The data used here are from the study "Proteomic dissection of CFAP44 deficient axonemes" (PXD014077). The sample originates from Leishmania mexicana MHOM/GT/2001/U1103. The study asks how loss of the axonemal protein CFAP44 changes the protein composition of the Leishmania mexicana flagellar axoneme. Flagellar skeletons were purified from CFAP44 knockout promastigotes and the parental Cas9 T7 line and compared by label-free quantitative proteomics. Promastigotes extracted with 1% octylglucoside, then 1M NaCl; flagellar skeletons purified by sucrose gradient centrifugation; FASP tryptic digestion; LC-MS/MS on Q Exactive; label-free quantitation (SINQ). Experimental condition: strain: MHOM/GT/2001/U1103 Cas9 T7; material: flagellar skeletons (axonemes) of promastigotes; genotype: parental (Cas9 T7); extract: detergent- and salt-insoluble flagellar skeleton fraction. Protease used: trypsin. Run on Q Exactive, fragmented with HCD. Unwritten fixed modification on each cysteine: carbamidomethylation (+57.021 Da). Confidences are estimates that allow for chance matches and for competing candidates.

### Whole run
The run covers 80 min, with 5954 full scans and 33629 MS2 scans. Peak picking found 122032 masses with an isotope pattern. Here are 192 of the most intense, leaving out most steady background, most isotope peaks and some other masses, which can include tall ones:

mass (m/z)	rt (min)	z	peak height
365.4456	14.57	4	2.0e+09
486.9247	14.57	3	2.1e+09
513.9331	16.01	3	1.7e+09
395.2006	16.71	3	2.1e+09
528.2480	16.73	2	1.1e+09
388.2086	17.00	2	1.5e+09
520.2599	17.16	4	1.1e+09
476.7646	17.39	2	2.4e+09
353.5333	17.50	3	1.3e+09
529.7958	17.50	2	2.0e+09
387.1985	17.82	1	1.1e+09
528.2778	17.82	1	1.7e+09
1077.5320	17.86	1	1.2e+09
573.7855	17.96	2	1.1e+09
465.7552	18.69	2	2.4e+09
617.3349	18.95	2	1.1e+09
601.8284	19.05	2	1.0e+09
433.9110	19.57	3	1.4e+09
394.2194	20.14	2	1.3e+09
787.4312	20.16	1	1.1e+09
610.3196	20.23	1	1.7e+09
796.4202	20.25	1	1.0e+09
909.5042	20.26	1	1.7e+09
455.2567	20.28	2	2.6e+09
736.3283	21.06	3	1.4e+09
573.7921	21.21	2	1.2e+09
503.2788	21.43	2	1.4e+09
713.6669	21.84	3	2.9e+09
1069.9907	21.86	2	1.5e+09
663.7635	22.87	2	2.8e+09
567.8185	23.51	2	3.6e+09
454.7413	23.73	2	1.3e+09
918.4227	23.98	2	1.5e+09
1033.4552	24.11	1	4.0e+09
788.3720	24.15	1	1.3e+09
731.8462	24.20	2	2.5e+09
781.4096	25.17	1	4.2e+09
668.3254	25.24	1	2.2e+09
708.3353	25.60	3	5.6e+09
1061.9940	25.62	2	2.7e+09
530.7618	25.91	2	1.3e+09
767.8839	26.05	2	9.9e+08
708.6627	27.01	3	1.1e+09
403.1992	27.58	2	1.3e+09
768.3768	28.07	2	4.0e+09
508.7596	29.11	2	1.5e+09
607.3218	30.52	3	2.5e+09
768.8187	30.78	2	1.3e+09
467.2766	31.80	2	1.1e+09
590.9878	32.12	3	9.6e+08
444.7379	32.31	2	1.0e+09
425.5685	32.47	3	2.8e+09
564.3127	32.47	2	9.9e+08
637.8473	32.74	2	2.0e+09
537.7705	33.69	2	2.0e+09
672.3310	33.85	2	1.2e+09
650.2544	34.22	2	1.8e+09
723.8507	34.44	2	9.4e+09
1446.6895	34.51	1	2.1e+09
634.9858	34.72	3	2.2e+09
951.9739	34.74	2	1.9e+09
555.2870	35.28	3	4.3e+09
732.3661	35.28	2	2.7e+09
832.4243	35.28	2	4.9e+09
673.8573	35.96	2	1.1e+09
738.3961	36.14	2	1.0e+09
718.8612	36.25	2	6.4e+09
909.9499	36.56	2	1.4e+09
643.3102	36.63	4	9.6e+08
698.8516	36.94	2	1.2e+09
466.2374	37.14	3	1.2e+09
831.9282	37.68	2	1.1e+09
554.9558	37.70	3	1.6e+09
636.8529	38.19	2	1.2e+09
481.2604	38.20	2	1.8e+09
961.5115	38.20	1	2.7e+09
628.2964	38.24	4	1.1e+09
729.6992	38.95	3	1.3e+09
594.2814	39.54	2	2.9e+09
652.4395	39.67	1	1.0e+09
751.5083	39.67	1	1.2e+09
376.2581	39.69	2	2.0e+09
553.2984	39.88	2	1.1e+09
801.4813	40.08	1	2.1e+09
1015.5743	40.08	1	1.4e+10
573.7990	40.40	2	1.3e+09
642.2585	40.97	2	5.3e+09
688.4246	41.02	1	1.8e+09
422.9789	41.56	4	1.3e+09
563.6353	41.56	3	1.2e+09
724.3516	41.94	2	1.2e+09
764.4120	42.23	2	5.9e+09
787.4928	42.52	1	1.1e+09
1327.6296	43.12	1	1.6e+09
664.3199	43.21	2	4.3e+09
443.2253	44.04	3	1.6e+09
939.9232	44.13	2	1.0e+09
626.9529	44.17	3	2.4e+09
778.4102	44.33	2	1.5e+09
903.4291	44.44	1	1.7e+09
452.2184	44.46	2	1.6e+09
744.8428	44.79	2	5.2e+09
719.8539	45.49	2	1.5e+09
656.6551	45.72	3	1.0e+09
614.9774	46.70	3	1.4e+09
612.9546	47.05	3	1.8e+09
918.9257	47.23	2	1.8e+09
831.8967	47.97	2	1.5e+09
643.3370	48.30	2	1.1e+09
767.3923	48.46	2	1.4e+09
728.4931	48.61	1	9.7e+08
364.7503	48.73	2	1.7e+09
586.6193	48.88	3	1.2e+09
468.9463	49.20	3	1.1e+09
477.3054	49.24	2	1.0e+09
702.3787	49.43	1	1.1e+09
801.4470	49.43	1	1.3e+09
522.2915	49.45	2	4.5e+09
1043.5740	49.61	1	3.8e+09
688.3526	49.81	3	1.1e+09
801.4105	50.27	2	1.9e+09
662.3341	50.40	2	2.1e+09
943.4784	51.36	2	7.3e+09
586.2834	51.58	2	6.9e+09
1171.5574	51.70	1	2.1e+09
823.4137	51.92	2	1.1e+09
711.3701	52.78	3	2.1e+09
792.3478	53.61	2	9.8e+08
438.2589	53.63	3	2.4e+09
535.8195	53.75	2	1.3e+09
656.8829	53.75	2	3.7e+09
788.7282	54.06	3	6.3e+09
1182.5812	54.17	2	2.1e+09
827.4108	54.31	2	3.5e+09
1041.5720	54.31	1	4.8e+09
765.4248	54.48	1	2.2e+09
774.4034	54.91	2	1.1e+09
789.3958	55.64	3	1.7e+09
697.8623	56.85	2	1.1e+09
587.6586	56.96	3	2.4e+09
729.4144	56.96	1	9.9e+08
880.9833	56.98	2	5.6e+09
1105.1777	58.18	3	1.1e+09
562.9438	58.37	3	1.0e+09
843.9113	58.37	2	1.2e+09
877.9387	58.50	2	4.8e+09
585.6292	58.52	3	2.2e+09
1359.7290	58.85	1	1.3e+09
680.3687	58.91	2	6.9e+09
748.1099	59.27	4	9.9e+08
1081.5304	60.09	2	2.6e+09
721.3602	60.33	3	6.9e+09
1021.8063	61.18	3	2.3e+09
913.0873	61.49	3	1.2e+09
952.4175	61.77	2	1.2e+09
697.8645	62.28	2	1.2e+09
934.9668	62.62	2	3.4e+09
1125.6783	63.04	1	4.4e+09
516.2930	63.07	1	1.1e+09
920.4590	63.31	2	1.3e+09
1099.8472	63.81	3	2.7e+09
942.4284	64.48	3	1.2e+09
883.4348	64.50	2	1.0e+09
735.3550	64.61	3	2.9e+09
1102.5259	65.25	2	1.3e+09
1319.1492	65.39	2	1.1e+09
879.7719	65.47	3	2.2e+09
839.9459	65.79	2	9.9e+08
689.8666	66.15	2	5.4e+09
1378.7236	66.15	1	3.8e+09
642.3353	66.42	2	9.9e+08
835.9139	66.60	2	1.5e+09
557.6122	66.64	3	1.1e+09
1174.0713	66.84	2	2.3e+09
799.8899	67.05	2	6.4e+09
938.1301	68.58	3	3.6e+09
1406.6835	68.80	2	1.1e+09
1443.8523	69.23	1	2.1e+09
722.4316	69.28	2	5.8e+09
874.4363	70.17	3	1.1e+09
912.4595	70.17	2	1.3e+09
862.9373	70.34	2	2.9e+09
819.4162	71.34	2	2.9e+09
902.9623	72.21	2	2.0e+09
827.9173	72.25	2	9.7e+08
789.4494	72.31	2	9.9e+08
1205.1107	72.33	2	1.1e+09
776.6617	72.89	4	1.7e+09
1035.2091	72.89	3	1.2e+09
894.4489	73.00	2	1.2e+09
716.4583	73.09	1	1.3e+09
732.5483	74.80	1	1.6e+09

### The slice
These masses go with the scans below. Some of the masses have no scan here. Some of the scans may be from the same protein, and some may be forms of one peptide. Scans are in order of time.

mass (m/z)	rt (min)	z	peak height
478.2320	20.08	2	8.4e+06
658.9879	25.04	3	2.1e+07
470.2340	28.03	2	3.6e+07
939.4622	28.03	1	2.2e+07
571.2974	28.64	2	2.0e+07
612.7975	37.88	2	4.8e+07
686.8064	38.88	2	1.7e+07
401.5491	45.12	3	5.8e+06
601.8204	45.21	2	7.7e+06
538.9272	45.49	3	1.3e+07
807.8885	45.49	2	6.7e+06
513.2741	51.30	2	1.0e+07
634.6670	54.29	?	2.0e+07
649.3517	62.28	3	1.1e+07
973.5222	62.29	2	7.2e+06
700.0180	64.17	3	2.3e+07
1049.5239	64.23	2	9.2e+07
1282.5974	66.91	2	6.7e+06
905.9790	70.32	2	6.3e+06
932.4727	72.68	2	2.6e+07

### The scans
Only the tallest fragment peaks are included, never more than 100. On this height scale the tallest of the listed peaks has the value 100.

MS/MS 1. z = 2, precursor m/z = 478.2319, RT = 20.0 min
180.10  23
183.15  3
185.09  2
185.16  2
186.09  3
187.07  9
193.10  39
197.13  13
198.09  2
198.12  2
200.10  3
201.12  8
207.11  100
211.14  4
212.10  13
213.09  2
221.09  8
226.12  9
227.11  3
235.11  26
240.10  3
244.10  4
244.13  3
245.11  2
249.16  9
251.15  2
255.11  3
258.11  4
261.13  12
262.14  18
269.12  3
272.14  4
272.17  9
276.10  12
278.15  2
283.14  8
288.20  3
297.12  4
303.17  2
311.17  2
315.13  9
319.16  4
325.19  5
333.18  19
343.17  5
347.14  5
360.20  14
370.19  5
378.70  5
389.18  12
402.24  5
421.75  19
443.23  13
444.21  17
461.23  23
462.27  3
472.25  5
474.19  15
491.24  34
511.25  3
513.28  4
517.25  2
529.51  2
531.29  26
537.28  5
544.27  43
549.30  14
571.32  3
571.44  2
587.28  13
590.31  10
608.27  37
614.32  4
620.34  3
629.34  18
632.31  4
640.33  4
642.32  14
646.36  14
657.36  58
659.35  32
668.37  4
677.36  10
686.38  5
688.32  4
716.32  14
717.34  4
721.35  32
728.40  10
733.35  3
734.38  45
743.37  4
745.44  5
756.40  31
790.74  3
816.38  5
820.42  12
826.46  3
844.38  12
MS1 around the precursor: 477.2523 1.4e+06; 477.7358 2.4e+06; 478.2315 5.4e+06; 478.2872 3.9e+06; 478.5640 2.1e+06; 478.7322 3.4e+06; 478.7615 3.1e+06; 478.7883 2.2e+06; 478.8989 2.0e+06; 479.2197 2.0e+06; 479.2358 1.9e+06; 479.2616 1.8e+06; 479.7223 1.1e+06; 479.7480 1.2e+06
Explained peaks: y2+ 262.14 | y3+ 333.18 | y4+ 461.23 | y5+ 608.27 | y6+ 721.35 | b2+ 235.11 | y2-H2O+ 244.13 | y2-NH3+ 245.11 | y4-H2O+ 443.23 | y4-NH3+ 444.21 | y5-CH4SO+ 544.27 | y6-CH4SO+ 657.36 | y7-CH4SO+ 820.42 | a2+ 207.11 | int. QAD 315.13 | int. M(+15.99)QA 347.14 | int. LM(+15.99)Q 389.18
Top hit: AYLM(+15.99)QADK [near certain]
Looks chimeric with: ISRDDEQVMANR (3+, m/z 478.56): b2+ 201.12 | y3+ 360.20 | b4+ 472.25 | y4+ 491.24 | b5+ 587.28 | y5+ 590.31 | b6+ 716.32 | b7+ 844.38

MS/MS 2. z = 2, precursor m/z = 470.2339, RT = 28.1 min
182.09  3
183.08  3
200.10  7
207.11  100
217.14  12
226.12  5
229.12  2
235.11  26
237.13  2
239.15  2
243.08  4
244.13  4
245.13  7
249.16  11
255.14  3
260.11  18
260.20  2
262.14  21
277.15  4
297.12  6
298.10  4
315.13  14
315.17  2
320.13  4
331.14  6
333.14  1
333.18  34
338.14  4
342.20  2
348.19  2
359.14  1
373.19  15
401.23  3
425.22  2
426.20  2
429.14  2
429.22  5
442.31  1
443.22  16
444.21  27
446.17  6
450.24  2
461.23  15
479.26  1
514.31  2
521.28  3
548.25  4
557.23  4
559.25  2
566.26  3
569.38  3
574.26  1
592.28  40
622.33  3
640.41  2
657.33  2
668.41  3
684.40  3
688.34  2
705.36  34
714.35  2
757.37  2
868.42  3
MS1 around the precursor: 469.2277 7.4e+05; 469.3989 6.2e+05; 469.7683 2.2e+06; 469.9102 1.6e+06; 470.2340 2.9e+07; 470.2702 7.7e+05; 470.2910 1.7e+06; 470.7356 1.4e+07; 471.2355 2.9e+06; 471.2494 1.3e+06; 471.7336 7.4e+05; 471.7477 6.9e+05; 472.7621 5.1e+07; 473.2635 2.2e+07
Relative to scan 1, this peptide measures about 16.00 Da lighter. Recurring here: scan 1's b2+, y2+, y3+ and y4+. Shifted by that mass: that scan's y5+ to 592.28, y6+ to 705.36.
Explained peaks: y2+ 262.14 | y3+ 333.18 | y4+ 461.23 | y5+ 592.28 | y6+ 705.36 | y7+ 868.42 | b2+ 235.11 | b3+ 348.19 | y2-H2O+ 244.13 | y3-H2O+ 315.17 | y4-H2O+ 443.22 | y4-NH3+ 444.21 | y5-H2O+ 574.26 | y6-NH3+ 688.34 | y7-NH3++ 426.20 | a2+ 207.11 | int. QA 200.10 | int. LM-CO 217.14 | int. LM 245.13 | int. YL-CO 249.16 | int. MQ 260.11 | int. YL 277.15 | int. QAD 315.13 | int. MQA 331.14 | int. LMQ 373.19 | int. MQAD 446.17
Top hit: AYLMQADK [near certain]

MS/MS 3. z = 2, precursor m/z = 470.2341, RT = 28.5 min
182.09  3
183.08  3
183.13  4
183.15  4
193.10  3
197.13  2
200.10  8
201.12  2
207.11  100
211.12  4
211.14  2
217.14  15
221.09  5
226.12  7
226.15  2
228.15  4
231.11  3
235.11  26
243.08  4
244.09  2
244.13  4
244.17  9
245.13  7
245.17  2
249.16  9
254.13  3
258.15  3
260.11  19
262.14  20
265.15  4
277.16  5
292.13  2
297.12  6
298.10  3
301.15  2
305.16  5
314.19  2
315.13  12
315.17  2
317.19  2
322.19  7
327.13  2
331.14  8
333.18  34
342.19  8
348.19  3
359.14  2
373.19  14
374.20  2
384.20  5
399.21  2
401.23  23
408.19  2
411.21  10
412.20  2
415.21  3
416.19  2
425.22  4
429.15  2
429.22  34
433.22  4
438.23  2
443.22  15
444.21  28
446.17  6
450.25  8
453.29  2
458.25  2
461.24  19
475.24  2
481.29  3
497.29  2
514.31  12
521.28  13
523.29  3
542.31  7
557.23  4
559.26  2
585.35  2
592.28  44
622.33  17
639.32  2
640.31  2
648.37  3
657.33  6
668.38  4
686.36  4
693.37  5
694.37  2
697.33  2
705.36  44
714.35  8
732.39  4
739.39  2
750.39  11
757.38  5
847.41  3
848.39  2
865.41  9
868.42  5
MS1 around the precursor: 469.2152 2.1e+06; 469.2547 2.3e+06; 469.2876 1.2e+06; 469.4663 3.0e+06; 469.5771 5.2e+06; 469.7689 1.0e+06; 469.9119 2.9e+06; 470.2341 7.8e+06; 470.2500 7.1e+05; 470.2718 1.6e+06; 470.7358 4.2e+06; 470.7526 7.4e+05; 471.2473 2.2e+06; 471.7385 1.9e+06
The same precursor as scan 2 and at about the same time. Shared peaks include that scan's b2+, b3+, y2+, y3+, y4+, y5+, y6+ and y7+.
Explained peaks: y2+ 262.14 | y3+ 333.18 | y4+ 461.24 | y5+ 592.28 | y6+ 705.36 | y7+ 868.42 | b2+ 235.11 | b3+ 348.19 | y2-H2O+ 244.13 | y3-H2O+ 315.17 | y4-H2O+ 443.22 | y4-NH3+ 444.21 | a2+ 207.11 | int. QA 200.10 | int. LM-CO 217.14 | int. LM 245.13 | int. YL-CO 249.16 | int. MQ 260.11 | int. YL 277.16 | int. QAD 315.13 | int. MQA 331.14 | int. LMQ 373.19 | int. YLM 408.19 | int. MQAD 446.17
Top hit: AYLMQADK [near certain]

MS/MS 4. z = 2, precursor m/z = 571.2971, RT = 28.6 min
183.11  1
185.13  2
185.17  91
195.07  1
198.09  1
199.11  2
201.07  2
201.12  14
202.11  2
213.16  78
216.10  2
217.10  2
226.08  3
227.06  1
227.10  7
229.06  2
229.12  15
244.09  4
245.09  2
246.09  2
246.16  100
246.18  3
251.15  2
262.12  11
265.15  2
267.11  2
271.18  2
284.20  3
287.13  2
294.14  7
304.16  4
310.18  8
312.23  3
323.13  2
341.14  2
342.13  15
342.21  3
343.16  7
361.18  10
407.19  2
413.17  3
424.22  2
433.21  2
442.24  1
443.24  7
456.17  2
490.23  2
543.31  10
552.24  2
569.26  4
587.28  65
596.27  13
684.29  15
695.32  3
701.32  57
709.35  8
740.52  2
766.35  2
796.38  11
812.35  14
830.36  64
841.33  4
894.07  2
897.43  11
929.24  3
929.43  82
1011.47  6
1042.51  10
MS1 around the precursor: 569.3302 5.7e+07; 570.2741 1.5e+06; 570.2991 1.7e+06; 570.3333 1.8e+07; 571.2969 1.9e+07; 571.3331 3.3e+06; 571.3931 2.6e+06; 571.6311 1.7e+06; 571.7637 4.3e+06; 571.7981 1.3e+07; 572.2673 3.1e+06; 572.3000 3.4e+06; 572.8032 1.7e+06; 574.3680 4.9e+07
Explained peaks: y2+ 246.16 | y3+ 361.18 | y4+ 490.23 | y5+ 587.28 | y5++ 294.14 | y6+ 701.32 | y7+ 830.36 | y8+ 929.43 | y9+ 1042.51 | b2+ 213.16 | b3+ 312.23 | y5-H2O+ 569.26 | y6-NH3+ 684.29 | y7-H2O+ 812.35 | a2+ 185.17 | int. PE-CO 199.11 | int. VE-CO 201.12 | int. EN-CO 216.10 | int. EN-H2O 226.08 | int. PE 227.10 | int. VE 229.12 | int. EN 244.09 | int. ENP 341.14 | int. PED 342.13 | int. VEN 343.16 | int. PEDA 413.17 | int. NPED 456.17
Top hit: VLVENPEDAR [near certain]

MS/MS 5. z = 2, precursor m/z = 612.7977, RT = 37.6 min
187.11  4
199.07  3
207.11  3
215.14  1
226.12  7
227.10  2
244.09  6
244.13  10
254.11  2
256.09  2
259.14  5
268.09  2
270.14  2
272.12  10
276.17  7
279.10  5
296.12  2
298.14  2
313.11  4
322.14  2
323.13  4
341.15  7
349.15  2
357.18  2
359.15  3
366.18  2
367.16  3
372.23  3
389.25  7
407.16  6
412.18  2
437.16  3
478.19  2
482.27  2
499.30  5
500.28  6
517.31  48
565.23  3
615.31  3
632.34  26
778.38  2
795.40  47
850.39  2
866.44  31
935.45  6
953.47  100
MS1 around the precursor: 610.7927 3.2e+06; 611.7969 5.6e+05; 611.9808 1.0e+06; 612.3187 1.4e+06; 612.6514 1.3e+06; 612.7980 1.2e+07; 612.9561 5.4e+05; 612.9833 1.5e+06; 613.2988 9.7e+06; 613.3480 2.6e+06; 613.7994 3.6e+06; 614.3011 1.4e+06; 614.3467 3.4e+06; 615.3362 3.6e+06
Explained peaks: y2+ 276.17 | y3+ 389.25 | y4+ 517.31 | y5+ 632.34 | y6+ 795.40 | y7+ 866.44 | y8+ 953.47 | b3+ 272.12 | b4+ 359.15 | y2-NH3+ 259.14 | y3-NH3+ 372.23 | y4-H2O+ 499.30 | y4-NH3+ 500.28 | y5-NH3+ 615.31 | y8-H2O+ 935.45 | b3-H2O+ 254.11 | b4-H2O+ 341.15 | b5-H2O+ 412.18 | a3+ 244.13 | int. VS 187.11 | int. LT 215.14 | int. DQ 244.09 | int. YD 279.10 | int. SAY 322.14 | int. DQL 357.18 | int. YDQ 407.16 | int. SAYD 437.16 | int. AYDQ 478.19
Top hit: DGVSAYDQLTR [near certain]

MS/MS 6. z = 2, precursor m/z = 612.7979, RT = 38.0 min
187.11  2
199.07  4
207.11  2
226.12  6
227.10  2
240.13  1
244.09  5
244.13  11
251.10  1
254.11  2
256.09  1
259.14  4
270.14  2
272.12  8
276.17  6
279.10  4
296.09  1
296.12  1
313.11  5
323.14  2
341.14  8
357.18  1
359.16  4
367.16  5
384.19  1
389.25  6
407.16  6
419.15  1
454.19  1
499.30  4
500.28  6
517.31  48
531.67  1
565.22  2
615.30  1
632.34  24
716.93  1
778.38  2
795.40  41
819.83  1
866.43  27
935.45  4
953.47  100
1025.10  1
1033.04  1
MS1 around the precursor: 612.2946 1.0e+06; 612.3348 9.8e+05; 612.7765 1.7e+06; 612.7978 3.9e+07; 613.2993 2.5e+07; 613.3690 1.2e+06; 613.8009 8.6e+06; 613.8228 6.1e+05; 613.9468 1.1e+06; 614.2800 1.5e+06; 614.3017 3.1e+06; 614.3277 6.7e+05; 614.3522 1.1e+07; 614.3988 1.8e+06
The same precursor as scan 5 and at about the same time. The peaks in common include that scan's b4+, y2+, y3+, y4+, y5+, y6+, y7+ and y8+.
Explained peaks: y2+ 276.17 | y3+ 389.25 | y4+ 517.31 | y5+ 632.34 | y6+ 795.40 | y7+ 866.43 | y8+ 953.47 | b3+ 272.12 | b4+ 359.16 | y2-NH3+ 259.14 | y4-H2O+ 499.30 | y4-NH3+ 500.28 | y5-NH3+ 615.30 | y8-H2O+ 935.45 | b3-H2O+ 254.11 | b4-H2O+ 341.14 | a3+ 244.13 | int. VS 187.11 | int. DQ 244.09 | int. YD-CO 251.10 | int. YD 279.10 | int. DQL 357.18 | int. YDQ 407.16
Top hit: DGVSAYDQLTR [near certain]

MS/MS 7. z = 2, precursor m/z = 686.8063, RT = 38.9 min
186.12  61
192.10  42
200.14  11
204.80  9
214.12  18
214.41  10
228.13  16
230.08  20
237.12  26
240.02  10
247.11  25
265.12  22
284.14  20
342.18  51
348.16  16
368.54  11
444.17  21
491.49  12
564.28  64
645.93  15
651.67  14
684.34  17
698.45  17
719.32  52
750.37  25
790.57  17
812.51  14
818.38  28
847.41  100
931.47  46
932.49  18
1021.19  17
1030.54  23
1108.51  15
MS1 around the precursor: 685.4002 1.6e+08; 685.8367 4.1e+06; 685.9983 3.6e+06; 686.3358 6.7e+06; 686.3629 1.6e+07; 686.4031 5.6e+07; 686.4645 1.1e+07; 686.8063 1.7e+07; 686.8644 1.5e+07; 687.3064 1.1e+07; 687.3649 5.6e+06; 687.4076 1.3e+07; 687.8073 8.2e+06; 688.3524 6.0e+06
Explained peaks: y5+ 564.28 | y6+ 750.37 | y7+ 847.41 | y9+ 1108.51 | b2+ 265.12 | b2-H2O+ 247.11 | b3-H2O+ 348.16 | a2+ 237.12 | int. CPW 444.17
Top hit: YTTCPWCGTVK [very likely]

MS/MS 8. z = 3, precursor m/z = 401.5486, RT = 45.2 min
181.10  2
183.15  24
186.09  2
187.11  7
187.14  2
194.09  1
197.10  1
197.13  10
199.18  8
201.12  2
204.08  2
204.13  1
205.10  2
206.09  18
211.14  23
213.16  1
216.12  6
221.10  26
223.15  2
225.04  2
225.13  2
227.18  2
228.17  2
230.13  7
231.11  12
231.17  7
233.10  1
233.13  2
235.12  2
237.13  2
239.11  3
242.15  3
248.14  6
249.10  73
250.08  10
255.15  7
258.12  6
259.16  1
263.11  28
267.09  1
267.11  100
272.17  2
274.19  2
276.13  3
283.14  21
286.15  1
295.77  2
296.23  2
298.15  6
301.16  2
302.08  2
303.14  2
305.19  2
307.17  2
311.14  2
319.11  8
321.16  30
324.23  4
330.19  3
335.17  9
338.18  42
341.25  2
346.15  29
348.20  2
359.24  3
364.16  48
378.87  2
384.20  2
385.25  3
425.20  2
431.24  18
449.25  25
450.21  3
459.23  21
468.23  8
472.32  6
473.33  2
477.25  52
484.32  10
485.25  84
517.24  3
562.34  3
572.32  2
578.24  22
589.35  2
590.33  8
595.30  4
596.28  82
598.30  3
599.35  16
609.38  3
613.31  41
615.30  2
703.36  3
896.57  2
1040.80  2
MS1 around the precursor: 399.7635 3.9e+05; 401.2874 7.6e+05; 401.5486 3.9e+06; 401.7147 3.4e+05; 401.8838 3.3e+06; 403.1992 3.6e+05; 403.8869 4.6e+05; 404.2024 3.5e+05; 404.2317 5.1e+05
Explained peaks: y2+ 338.18 | y3+ 485.25 | y4+ 613.31 | b2+ 267.11 | b3+ 364.16 | b4+ 477.25 | b5+ 590.33 | y2-NH3+ 321.16 | y3-NH3+ 468.23 | y4-H2O+ 595.30 | y4-NH3+ 596.28 | b2-H2O+ 249.10 | b3-H2O+ 346.15 | b4-H2O+ 459.23 | b5-H2O+ 572.32 | a2+ 239.11 | a4+ 449.25 | a5+ 562.34 | int. PL-CO 183.15 | int. LI-CO 199.18 | int. PL 211.14 | int. LI 227.18 | int. HP 235.12 | int. IQ 242.15 | int. QF-CO 248.14 | int. QF 276.13 | int. FY-CO 283.14 | int. FY 311.14 | int. HPL 348.20 | int. PLIQF 599.35
Top hit: EHPLIQFYR [near certain]

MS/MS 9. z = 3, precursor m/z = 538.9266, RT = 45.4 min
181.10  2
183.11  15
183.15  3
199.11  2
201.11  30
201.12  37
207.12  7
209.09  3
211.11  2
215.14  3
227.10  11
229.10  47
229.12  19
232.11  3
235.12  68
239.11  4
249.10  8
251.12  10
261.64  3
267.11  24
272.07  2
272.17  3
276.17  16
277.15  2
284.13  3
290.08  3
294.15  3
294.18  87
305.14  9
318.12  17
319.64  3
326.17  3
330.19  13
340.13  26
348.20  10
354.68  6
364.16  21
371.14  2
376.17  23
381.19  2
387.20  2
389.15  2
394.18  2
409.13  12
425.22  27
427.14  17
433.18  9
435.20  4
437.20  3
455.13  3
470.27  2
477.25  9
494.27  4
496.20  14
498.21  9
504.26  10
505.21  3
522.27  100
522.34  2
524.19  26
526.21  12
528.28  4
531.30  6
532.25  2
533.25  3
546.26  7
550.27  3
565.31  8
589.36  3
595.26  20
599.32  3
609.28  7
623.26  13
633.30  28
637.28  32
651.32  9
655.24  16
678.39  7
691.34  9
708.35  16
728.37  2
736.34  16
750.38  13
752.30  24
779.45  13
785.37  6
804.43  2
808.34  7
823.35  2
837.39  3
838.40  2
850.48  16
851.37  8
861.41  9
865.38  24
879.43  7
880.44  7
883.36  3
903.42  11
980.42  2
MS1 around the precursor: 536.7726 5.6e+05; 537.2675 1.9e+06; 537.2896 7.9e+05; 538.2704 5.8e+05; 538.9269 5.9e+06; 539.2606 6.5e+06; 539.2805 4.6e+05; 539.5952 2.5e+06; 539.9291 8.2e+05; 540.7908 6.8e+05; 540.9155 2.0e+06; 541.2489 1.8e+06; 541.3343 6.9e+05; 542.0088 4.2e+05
Explained peaks: y2+ 294.18 | y3+ 425.22 | y4+ 522.27 | y4++ 261.64 | y5+ 651.32 | y6+ 750.38 | y7+ 879.43 | b3+ 348.20 | b4+ 477.25 | b5+ 637.28 | b6+ 736.34 | b7+ 865.38 | y2-H2O+ 276.17 | y2-NH3+ 277.15 | y4-H2O+ 504.26 | y5-H2O+ 633.30 | y7-H2O+ 861.41 | b3-H2O+ 330.19 | a2+ 183.15 | a5+ 609.28 | a6+ 708.35 | a7+ 837.39 | precursor-NH3+++ 533.25 | int. VEP 326.17 | int. PHE 364.16 | int. ECV-H2O 371.14 | int. PMF 376.17 | int. ECV 389.15 | int. HEC-H2O 409.13 | int. HEC 427.14 | int. EPMF 505.21 | int. PHEC 524.19 | int. HECV 526.21 | int. PHECV 623.26 | int. PHECVE 752.30 | y7+ M+1 880.44
Top hit: IPHECVEVEPMFK [near certain]

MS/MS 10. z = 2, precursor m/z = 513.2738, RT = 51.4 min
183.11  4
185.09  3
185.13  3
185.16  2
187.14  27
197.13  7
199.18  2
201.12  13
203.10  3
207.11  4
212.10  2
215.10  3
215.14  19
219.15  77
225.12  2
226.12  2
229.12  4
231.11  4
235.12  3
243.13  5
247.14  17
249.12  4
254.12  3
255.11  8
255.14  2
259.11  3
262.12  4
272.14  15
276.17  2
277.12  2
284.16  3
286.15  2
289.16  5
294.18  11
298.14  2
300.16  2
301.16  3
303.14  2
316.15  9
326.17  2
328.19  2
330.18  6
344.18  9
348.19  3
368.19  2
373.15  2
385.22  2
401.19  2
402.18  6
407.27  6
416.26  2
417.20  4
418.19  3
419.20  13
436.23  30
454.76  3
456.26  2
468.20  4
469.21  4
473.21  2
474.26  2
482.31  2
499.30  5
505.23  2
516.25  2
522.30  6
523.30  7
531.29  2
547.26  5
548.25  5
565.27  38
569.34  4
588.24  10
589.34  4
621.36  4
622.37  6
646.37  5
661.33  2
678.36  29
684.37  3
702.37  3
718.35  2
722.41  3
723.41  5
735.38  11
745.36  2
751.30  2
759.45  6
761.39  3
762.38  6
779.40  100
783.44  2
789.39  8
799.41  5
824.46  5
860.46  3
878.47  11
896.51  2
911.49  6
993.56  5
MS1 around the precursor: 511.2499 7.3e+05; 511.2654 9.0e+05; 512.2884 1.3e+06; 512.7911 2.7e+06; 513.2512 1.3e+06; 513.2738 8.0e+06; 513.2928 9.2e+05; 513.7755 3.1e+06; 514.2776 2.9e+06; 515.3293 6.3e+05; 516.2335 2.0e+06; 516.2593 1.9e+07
Explained peaks: y2+ 289.16 | y3+ 436.23 | y4+ 565.27 | y5+ 678.36 | y6+ 779.40 | y7+ 878.47 | b2+ 247.14 | b3+ 348.19 | y2-NH3+ 272.14 | y3-NH3+ 419.20 | y4-H2O+ 547.26 | y4-NH3+ 548.25 | y5-NH3+ 661.33 | y6-H2O+ 761.39 | y6-NH3+ 762.38 | y7-H2O+ 860.46 | b3-H2O+ 330.18 | a2+ 219.15 | int. TL-CO 187.14 | int. TL-H2O 197.13 | int. TL 215.14 | int. LE-H2O 225.12 | int. LE 243.13 | int. EF-CO 249.12 | int. EF-H2O 259.11 | int. FN 262.12 | int. EF 277.12 | int. TLE-H2O 326.17 | int. TLE 344.18
Top hit: FVTLEFNR [near certain]
Looks chimeric with: LSTTVDLFK (2+, m/z 512.29): b2+ 201.12 | y2+ 294.18 | y3+ 407.27 | y4+ 522.30 | y5+ 621.36 | y6+ 722.41

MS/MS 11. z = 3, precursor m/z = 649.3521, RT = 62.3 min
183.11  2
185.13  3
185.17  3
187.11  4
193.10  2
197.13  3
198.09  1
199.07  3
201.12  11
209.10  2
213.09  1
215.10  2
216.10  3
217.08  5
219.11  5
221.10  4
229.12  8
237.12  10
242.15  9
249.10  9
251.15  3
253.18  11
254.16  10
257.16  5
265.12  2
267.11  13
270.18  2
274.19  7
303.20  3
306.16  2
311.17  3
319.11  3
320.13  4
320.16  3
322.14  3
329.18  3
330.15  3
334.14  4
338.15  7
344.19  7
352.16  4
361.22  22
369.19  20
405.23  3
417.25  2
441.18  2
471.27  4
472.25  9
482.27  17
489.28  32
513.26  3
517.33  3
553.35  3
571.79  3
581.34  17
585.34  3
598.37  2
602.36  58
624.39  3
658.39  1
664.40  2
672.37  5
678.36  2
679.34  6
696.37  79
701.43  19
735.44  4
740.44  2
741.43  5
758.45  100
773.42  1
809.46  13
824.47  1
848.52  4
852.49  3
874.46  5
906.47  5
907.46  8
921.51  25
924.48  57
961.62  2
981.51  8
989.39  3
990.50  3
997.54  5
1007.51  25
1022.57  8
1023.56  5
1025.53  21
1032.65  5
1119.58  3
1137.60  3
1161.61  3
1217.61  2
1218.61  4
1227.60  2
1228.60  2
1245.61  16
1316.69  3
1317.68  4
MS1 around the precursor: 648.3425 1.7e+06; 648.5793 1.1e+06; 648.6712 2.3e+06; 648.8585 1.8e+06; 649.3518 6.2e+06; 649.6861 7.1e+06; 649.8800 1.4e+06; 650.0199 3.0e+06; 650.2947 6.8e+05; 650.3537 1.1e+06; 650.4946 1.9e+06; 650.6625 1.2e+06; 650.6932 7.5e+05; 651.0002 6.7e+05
Explained peaks: y2+ 274.19 | y3+ 361.22 | y4+ 489.28 | y5+ 602.36 | y6+ 701.43 | y7+ 758.45 | y8+ 921.51 | y9+ 1022.57 | y10+ 1137.60 | b2+ 254.16 | b3+ 369.19 | b4+ 482.27 | b5+ 581.34 | b6+ 696.37 | b7+ 809.46 | b7++ 405.23 | b8+ 924.48 | b9+ 1025.53 | b9++ 513.26 | b11+ 1245.61 | y2-NH3+ 257.16 | y3-NH3+ 344.19 | y4-H2O+ 471.27 | y4-NH3+ 472.25 | y5-NH3+ 585.34 | y7-H2O+ 740.44 | y7-NH3+ 741.43 | y10-H2O+ 1119.58 | b3-NH3+ 352.16 | b6-H2O+ 678.36 | b6-NH3+ 679.34 | b8-H2O+ 906.47 | b8-NH3+ 907.46 | b9-H2O+ 1007.51 | b11-H2O+ 1227.60 | b11-NH3+ 1228.60 | a5+ 553.35 | a9+ 997.54 | a11+ 1217.61 | int. SV 187.11 | int. QS-H2O 198.09 | int. DT-H2O 199.07 | int. DL-CO 201.12 | int. PD 213.09 | int. VD 215.10 | int. QS 216.10 | int. DT 217.08 | int. DL 229.12 | int. TY-CO 237.12 | int. LQ 242.15 | int. TY 265.12 | int. GVL 270.18 | int. LQS-H2O 311.17 | int. TYG 322.14 | int. LQS 329.18
Top hit: RPDLVDLDTYGVLQSVR [near certain]

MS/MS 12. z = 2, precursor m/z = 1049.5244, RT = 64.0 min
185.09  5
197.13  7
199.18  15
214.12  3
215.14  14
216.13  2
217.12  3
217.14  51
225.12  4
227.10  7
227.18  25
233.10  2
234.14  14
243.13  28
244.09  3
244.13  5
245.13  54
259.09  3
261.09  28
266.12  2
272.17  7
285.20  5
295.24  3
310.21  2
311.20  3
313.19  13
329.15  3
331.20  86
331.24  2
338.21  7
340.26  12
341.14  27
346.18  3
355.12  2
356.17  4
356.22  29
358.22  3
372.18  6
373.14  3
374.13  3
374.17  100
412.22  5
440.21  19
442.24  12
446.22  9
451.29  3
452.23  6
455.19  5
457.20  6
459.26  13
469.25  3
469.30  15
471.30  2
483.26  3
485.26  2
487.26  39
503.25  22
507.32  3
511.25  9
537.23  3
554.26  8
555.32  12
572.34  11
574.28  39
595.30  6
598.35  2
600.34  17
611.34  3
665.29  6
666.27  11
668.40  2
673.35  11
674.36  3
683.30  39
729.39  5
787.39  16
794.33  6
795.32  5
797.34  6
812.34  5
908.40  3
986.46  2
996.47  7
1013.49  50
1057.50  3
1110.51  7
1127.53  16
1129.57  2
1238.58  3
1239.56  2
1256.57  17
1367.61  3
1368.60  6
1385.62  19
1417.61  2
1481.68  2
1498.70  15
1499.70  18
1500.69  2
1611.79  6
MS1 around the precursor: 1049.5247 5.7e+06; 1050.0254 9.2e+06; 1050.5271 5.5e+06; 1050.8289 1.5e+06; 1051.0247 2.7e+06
Explained peaks: y2+ 234.14 | y3+ 331.20 | y4+ 446.22 | y5+ 503.25 | y6+ 574.28 | y7+ 673.35 | y8+ 787.39 | y10+ 1013.49 | y11+ 1127.53 | y12+ 1256.57 | y13+ 1385.62 | y14+ 1498.70 | y15+ 1611.79 | b2+ 245.13 | b3+ 374.17 | b4+ 487.26 | b5+ 600.34 | y2-H2O+ 216.13 | y2-NH3+ 217.12 | y10-NH3+ 996.47 | y11-NH3+ 1110.51 | y12-NH3+ 1239.56 | y13-H2O+ 1367.61 | y14-NH3+ 1481.68 | b4-H2O+ 469.25 | a2+ 217.14 | a3+ 346.18 | a4+ 459.26 | a5+ 572.34 | int. PS 185.09 | int. LL-CO 199.18 | int. NV 214.12 | int. EL-CO 215.14 | int. EL-H2O 225.12 | int. PE 227.10 | int. LL 227.18 | int. ME-CO 233.10 | int. EL 243.13 | int. EN 244.09 | int. EE 259.09 | int. ME 261.09 | int. ELL-H2O 338.21 | int. LLL 340.26 | int. ENP 341.14 | int. EEN-H2O 355.12 | int. ELL 356.22 | int. LEE 372.18 | int. EEN 373.14 | int. PENV 440.21 | int. NPEN 455.19 | int. ELLL 469.30 | int. LLEE 485.26 | int. PENVA 511.25 | y14+ M+1 1499.70
Top hit: LMELLLEENPENVAGDPSK [near certain]

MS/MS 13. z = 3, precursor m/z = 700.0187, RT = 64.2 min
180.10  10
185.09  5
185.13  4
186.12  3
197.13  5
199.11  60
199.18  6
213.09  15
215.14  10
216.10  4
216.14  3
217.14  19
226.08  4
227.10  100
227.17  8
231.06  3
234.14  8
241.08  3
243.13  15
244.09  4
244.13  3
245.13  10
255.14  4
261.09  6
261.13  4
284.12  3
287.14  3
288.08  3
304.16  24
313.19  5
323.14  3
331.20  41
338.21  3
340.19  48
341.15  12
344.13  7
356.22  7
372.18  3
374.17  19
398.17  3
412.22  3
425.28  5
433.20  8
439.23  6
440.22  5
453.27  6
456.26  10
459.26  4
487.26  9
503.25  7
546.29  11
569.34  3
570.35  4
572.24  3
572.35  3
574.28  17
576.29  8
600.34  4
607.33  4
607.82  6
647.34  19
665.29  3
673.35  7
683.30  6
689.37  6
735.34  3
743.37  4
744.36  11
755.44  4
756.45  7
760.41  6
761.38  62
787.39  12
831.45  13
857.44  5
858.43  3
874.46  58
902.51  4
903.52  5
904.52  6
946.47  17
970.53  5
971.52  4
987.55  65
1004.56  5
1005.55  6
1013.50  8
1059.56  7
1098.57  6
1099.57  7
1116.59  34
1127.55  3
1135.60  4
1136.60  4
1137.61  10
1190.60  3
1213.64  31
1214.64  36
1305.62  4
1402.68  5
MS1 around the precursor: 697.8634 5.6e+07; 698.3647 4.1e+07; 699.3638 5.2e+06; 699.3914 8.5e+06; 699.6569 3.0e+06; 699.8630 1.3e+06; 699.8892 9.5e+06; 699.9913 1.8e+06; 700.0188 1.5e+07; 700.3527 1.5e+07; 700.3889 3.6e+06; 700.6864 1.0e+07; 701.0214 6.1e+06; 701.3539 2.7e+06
The same neutral mass as scan 12, in a different charge state and at about the same time. Shared peaks include that scan's b5+, y2+, y3+, y5+, y6+, y7+, y8+ and y10+.
Explained peaks: y2+ 234.14 | y3+ 331.20 | y5+ 503.25 | y6+ 574.28 | y7+ 673.35 | y8+ 787.39 | y10+ 1013.50 | b2+ 245.13 | b3+ 374.17 | b4+ 487.26 | b5+ 600.34 | b8+ 971.52 | y2-H2O+ 216.14 | y3-H2O+ 313.19 | a2+ 217.14 | a4+ 459.26 | a5+ 572.35
Top hit: LMELLLEENPENVAGDPSK [near certain]

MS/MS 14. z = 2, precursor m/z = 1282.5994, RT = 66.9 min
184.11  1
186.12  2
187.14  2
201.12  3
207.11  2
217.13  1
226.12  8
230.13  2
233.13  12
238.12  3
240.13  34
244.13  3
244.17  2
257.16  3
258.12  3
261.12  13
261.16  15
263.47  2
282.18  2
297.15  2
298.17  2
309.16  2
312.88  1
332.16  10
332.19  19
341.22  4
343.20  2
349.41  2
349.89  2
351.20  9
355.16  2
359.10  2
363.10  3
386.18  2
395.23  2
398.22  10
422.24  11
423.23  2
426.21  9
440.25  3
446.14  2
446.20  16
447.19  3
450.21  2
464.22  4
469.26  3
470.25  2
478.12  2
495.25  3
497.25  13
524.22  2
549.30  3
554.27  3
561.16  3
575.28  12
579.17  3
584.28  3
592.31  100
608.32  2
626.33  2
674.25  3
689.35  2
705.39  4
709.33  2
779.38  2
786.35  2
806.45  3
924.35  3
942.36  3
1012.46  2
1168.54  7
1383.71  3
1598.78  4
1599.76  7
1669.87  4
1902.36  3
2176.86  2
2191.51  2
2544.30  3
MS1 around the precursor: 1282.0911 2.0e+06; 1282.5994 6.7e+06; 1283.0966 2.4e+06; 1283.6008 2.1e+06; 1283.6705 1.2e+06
Explained peaks: y2+ 261.16 | y3+ 332.19 | y4+ 495.25 | y5+ 592.31 | y6+ 705.39 | y7+ 806.45 | y10+ 1168.54 | b2+ 201.12 | b3+ 298.17 | b5+ 440.25 | b6+ 626.33 | y2-NH3+ 244.13 | y5-NH3+ 575.28 | b4-H2O+ 351.20 | b5-H2O+ 422.24 | b6-H2O+ 608.32 | int. AW-CO 230.13 | int. PY-CO 233.13 | int. PAA 240.13 | int. AW 258.12 | int. PY 261.12 | int. LPA 282.18 | int. PYA 332.16 | int. DSC 363.10 | int. AWAG 386.18 | int. PAAW 426.21 | int. PYAN 446.20 | int. DSCD 478.12 | int. PAAWA 497.25 | int. PAAWAG 554.27
Top hit: SLPAAWAGYSYIDSCDTIPYANK at M+1 [near certain]

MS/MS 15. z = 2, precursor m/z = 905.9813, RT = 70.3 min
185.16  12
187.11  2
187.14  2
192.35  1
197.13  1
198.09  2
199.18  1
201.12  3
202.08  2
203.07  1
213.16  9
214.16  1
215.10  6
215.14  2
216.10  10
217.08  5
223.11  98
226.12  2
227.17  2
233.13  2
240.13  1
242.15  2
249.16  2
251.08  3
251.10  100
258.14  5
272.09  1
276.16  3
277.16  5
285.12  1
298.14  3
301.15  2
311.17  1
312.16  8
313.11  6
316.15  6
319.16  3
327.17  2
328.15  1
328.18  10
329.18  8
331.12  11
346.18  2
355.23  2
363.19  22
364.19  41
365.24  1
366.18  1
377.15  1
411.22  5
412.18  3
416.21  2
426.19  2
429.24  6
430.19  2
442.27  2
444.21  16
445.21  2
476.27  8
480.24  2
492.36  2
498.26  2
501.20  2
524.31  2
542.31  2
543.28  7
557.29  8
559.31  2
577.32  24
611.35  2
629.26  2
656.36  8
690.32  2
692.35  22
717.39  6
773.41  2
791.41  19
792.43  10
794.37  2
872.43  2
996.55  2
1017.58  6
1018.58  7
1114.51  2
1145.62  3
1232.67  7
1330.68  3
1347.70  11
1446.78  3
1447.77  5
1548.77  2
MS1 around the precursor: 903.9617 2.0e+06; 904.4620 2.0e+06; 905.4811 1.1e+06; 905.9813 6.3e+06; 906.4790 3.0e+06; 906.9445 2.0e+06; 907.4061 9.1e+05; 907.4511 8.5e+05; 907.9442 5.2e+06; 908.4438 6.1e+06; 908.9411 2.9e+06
Explained peaks: y2+ 276.16 | y3+ 363.19 | y4+ 476.27 | y5+ 577.32 | y6+ 692.35 | y7+ 791.41 | y9+ 1017.58 | y11+ 1232.67 | y12+ 1347.70 | y13+ 1446.78 | b2+ 251.10 | b3+ 364.19 | b13+ 1447.77 | y2-H2O+ 258.14 | y5-H2O+ 559.31 | y7-H2O+ 773.41 | y12-NH3+ 1330.68 | b3-H2O+ 346.18 | a2+ 223.11 | int. LV-CO 185.16 | int. VD-CO 187.11 | int. TL-CO 187.14 | int. TL-H2O 197.13 | int. SQ-H2O 198.09 | int. II-CO 199.18 | int. LS 201.12 | int. DS 203.07 | int. LV 213.16 | int. VD 215.10 | int. TL 215.14 | int. SQ 216.10 | int. DT 217.08 | int. II 227.17 | int. QI 242.15 | int. YL-CO 249.16 | int. YL 277.16 | int. VDT-H2O 298.14 | int. SQI-H2O 311.17 | int. DSQ-H2O 313.11 | int. VDT 316.15 | int. LVD 328.18 | int. SQI 329.18 | int. DSQ 331.12 | int. QII 355.23 | int. IVDT 429.24 | int. VDSQ 430.19 | int. SQII 442.27 | int. DSQI 444.21 | y9+ M+1 1018.58
Top hit: SYLVDSQIIVDTLSEK at M+1 [near certain]

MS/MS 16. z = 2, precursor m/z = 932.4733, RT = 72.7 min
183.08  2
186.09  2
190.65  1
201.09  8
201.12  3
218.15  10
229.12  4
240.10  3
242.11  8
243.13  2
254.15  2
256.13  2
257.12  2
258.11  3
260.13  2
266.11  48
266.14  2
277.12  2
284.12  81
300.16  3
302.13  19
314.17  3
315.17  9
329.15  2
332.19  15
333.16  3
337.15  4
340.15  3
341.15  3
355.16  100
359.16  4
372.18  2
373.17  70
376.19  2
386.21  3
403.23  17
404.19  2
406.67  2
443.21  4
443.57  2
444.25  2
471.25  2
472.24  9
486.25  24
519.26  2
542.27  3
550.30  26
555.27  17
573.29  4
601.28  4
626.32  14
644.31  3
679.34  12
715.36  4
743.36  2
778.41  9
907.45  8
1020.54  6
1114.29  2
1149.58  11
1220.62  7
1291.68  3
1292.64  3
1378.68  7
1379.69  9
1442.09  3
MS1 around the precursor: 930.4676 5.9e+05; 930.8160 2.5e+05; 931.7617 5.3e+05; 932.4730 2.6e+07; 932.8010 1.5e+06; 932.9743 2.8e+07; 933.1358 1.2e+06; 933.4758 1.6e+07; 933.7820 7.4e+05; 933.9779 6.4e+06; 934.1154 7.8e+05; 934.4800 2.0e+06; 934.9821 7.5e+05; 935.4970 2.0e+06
Explained peaks: y2+ 218.15 | y3+ 332.19 | y4+ 403.23 | y5+ 550.30 | y6+ 679.34 | y7+ 778.41 | y8+ 907.45 | y9+ 1020.54 | y10+ 1149.58 | y11+ 1220.62 | y13+ 1378.68 | b2+ 201.09 | b3+ 302.13 | b4+ 373.17 | b5+ 486.25 | b6+ 573.29 | b8+ 715.36 | y2-NH3+ 201.12 | y3-NH3+ 315.17 | y4-NH3+ 386.21 | b2-H2O+ 183.08 | b3-H2O+ 284.12 | b4-H2O+ 355.16 | b6-H2O+ 555.27 | b7-H2O+ 626.32 | int. AN 186.09 | int. EV 229.12 | int. EL 243.13 | int. ANA 257.12 | int. EF 277.12 | int. AEL 314.17 | int. FAN 333.16 | int. SAAE 359.16 | int. ELE 372.18 | int. VEF 376.19 | int. FANA 404.19 | int. AELE 443.21 | int. ELEV 471.25 | y13+ M+1 1379.69
Top hit: (+42.01)-ASTALSAAELEVEFANAK [near certain]

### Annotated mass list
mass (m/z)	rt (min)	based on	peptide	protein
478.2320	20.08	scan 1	AYLM(+15.99)QADK	Flagellar radial spoke protein (E9AP67)
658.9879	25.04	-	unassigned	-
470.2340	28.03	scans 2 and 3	AYLMQADK	Flagellar radial spoke protein (E9AP67)
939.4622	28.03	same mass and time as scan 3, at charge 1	AYLMQADK	Flagellar radial spoke protein (E9AP67)
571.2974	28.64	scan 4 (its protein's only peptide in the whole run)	VLVENPEDAR	Putative 40S ribosomal protein L14 (E9AVY4) (rests on one peptide)
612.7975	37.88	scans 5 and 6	DGVSAYDQLTR	Flagellar radial spoke protein (E9AP67)
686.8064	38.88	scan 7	YTTCPWCGTVK	Glutathione-S-transferase/glutaredoxin (E9APZ6)
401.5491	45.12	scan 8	EHPLIQFYR	Glutathione-S-transferase/glutaredoxin (E9APZ6)
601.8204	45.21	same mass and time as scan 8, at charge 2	EHPLIQFYR	Glutathione-S-transferase/glutaredoxin (E9APZ6)
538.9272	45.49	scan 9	IPHECVEVEPMFK	Glutathione-S-transferase/glutaredoxin (E9APZ6)
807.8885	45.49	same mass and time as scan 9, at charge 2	IPHECVEVEPMFK	Glutathione-S-transferase/glutaredoxin (E9APZ6)
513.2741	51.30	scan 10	FVTLEFNR	Glutathione-S-transferase/glutaredoxin (E9APZ6)
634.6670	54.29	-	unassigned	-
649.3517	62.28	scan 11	RPDLVDLDTYGVLQSVR	Glutathione-S-transferase/glutaredoxin (E9APZ6)
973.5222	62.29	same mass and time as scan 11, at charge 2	RPDLVDLDTYGVLQSVR	Glutathione-S-transferase/glutaredoxin (E9APZ6)
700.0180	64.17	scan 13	LMELLLEENPENVAGDPSK	Flagellar radial spoke protein (E9AP67)
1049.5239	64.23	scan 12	LMELLLEENPENVAGDPSK	Flagellar radial spoke protein (E9AP67)
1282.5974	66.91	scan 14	SLPAAWAGYSYIDSCDTIPYANK at M+1	Glutathione-S-transferase/glutaredoxin (E9APZ6)
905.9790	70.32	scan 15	SYLVDSQIIVDTLSEK at M+1	Glutathione-S-transferase/glutaredoxin (E9APZ6)
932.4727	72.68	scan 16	(+42.01)-ASTALSAAELEVEFANAK	Flagellar radial spoke protein (E9AP67)

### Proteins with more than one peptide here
- Scans 1, 2, 3, 5, 6, 12, 13 and 16: 4 peptides of Flagellar radial spoke protein (LMXM_13_0430, E9AP67). These scans cover residues 2-57 of its 596 residues.
- Scans 7, 8, 9, 10, 11, 14 and 15: 7 peptides of Glutathione-S-transferase/glutaredoxin (LMXM_14_1480, E9APZ6). These scans cover residues 66-85, 93-105, 129-144, 170-200 and 267-283 of its 311 residues.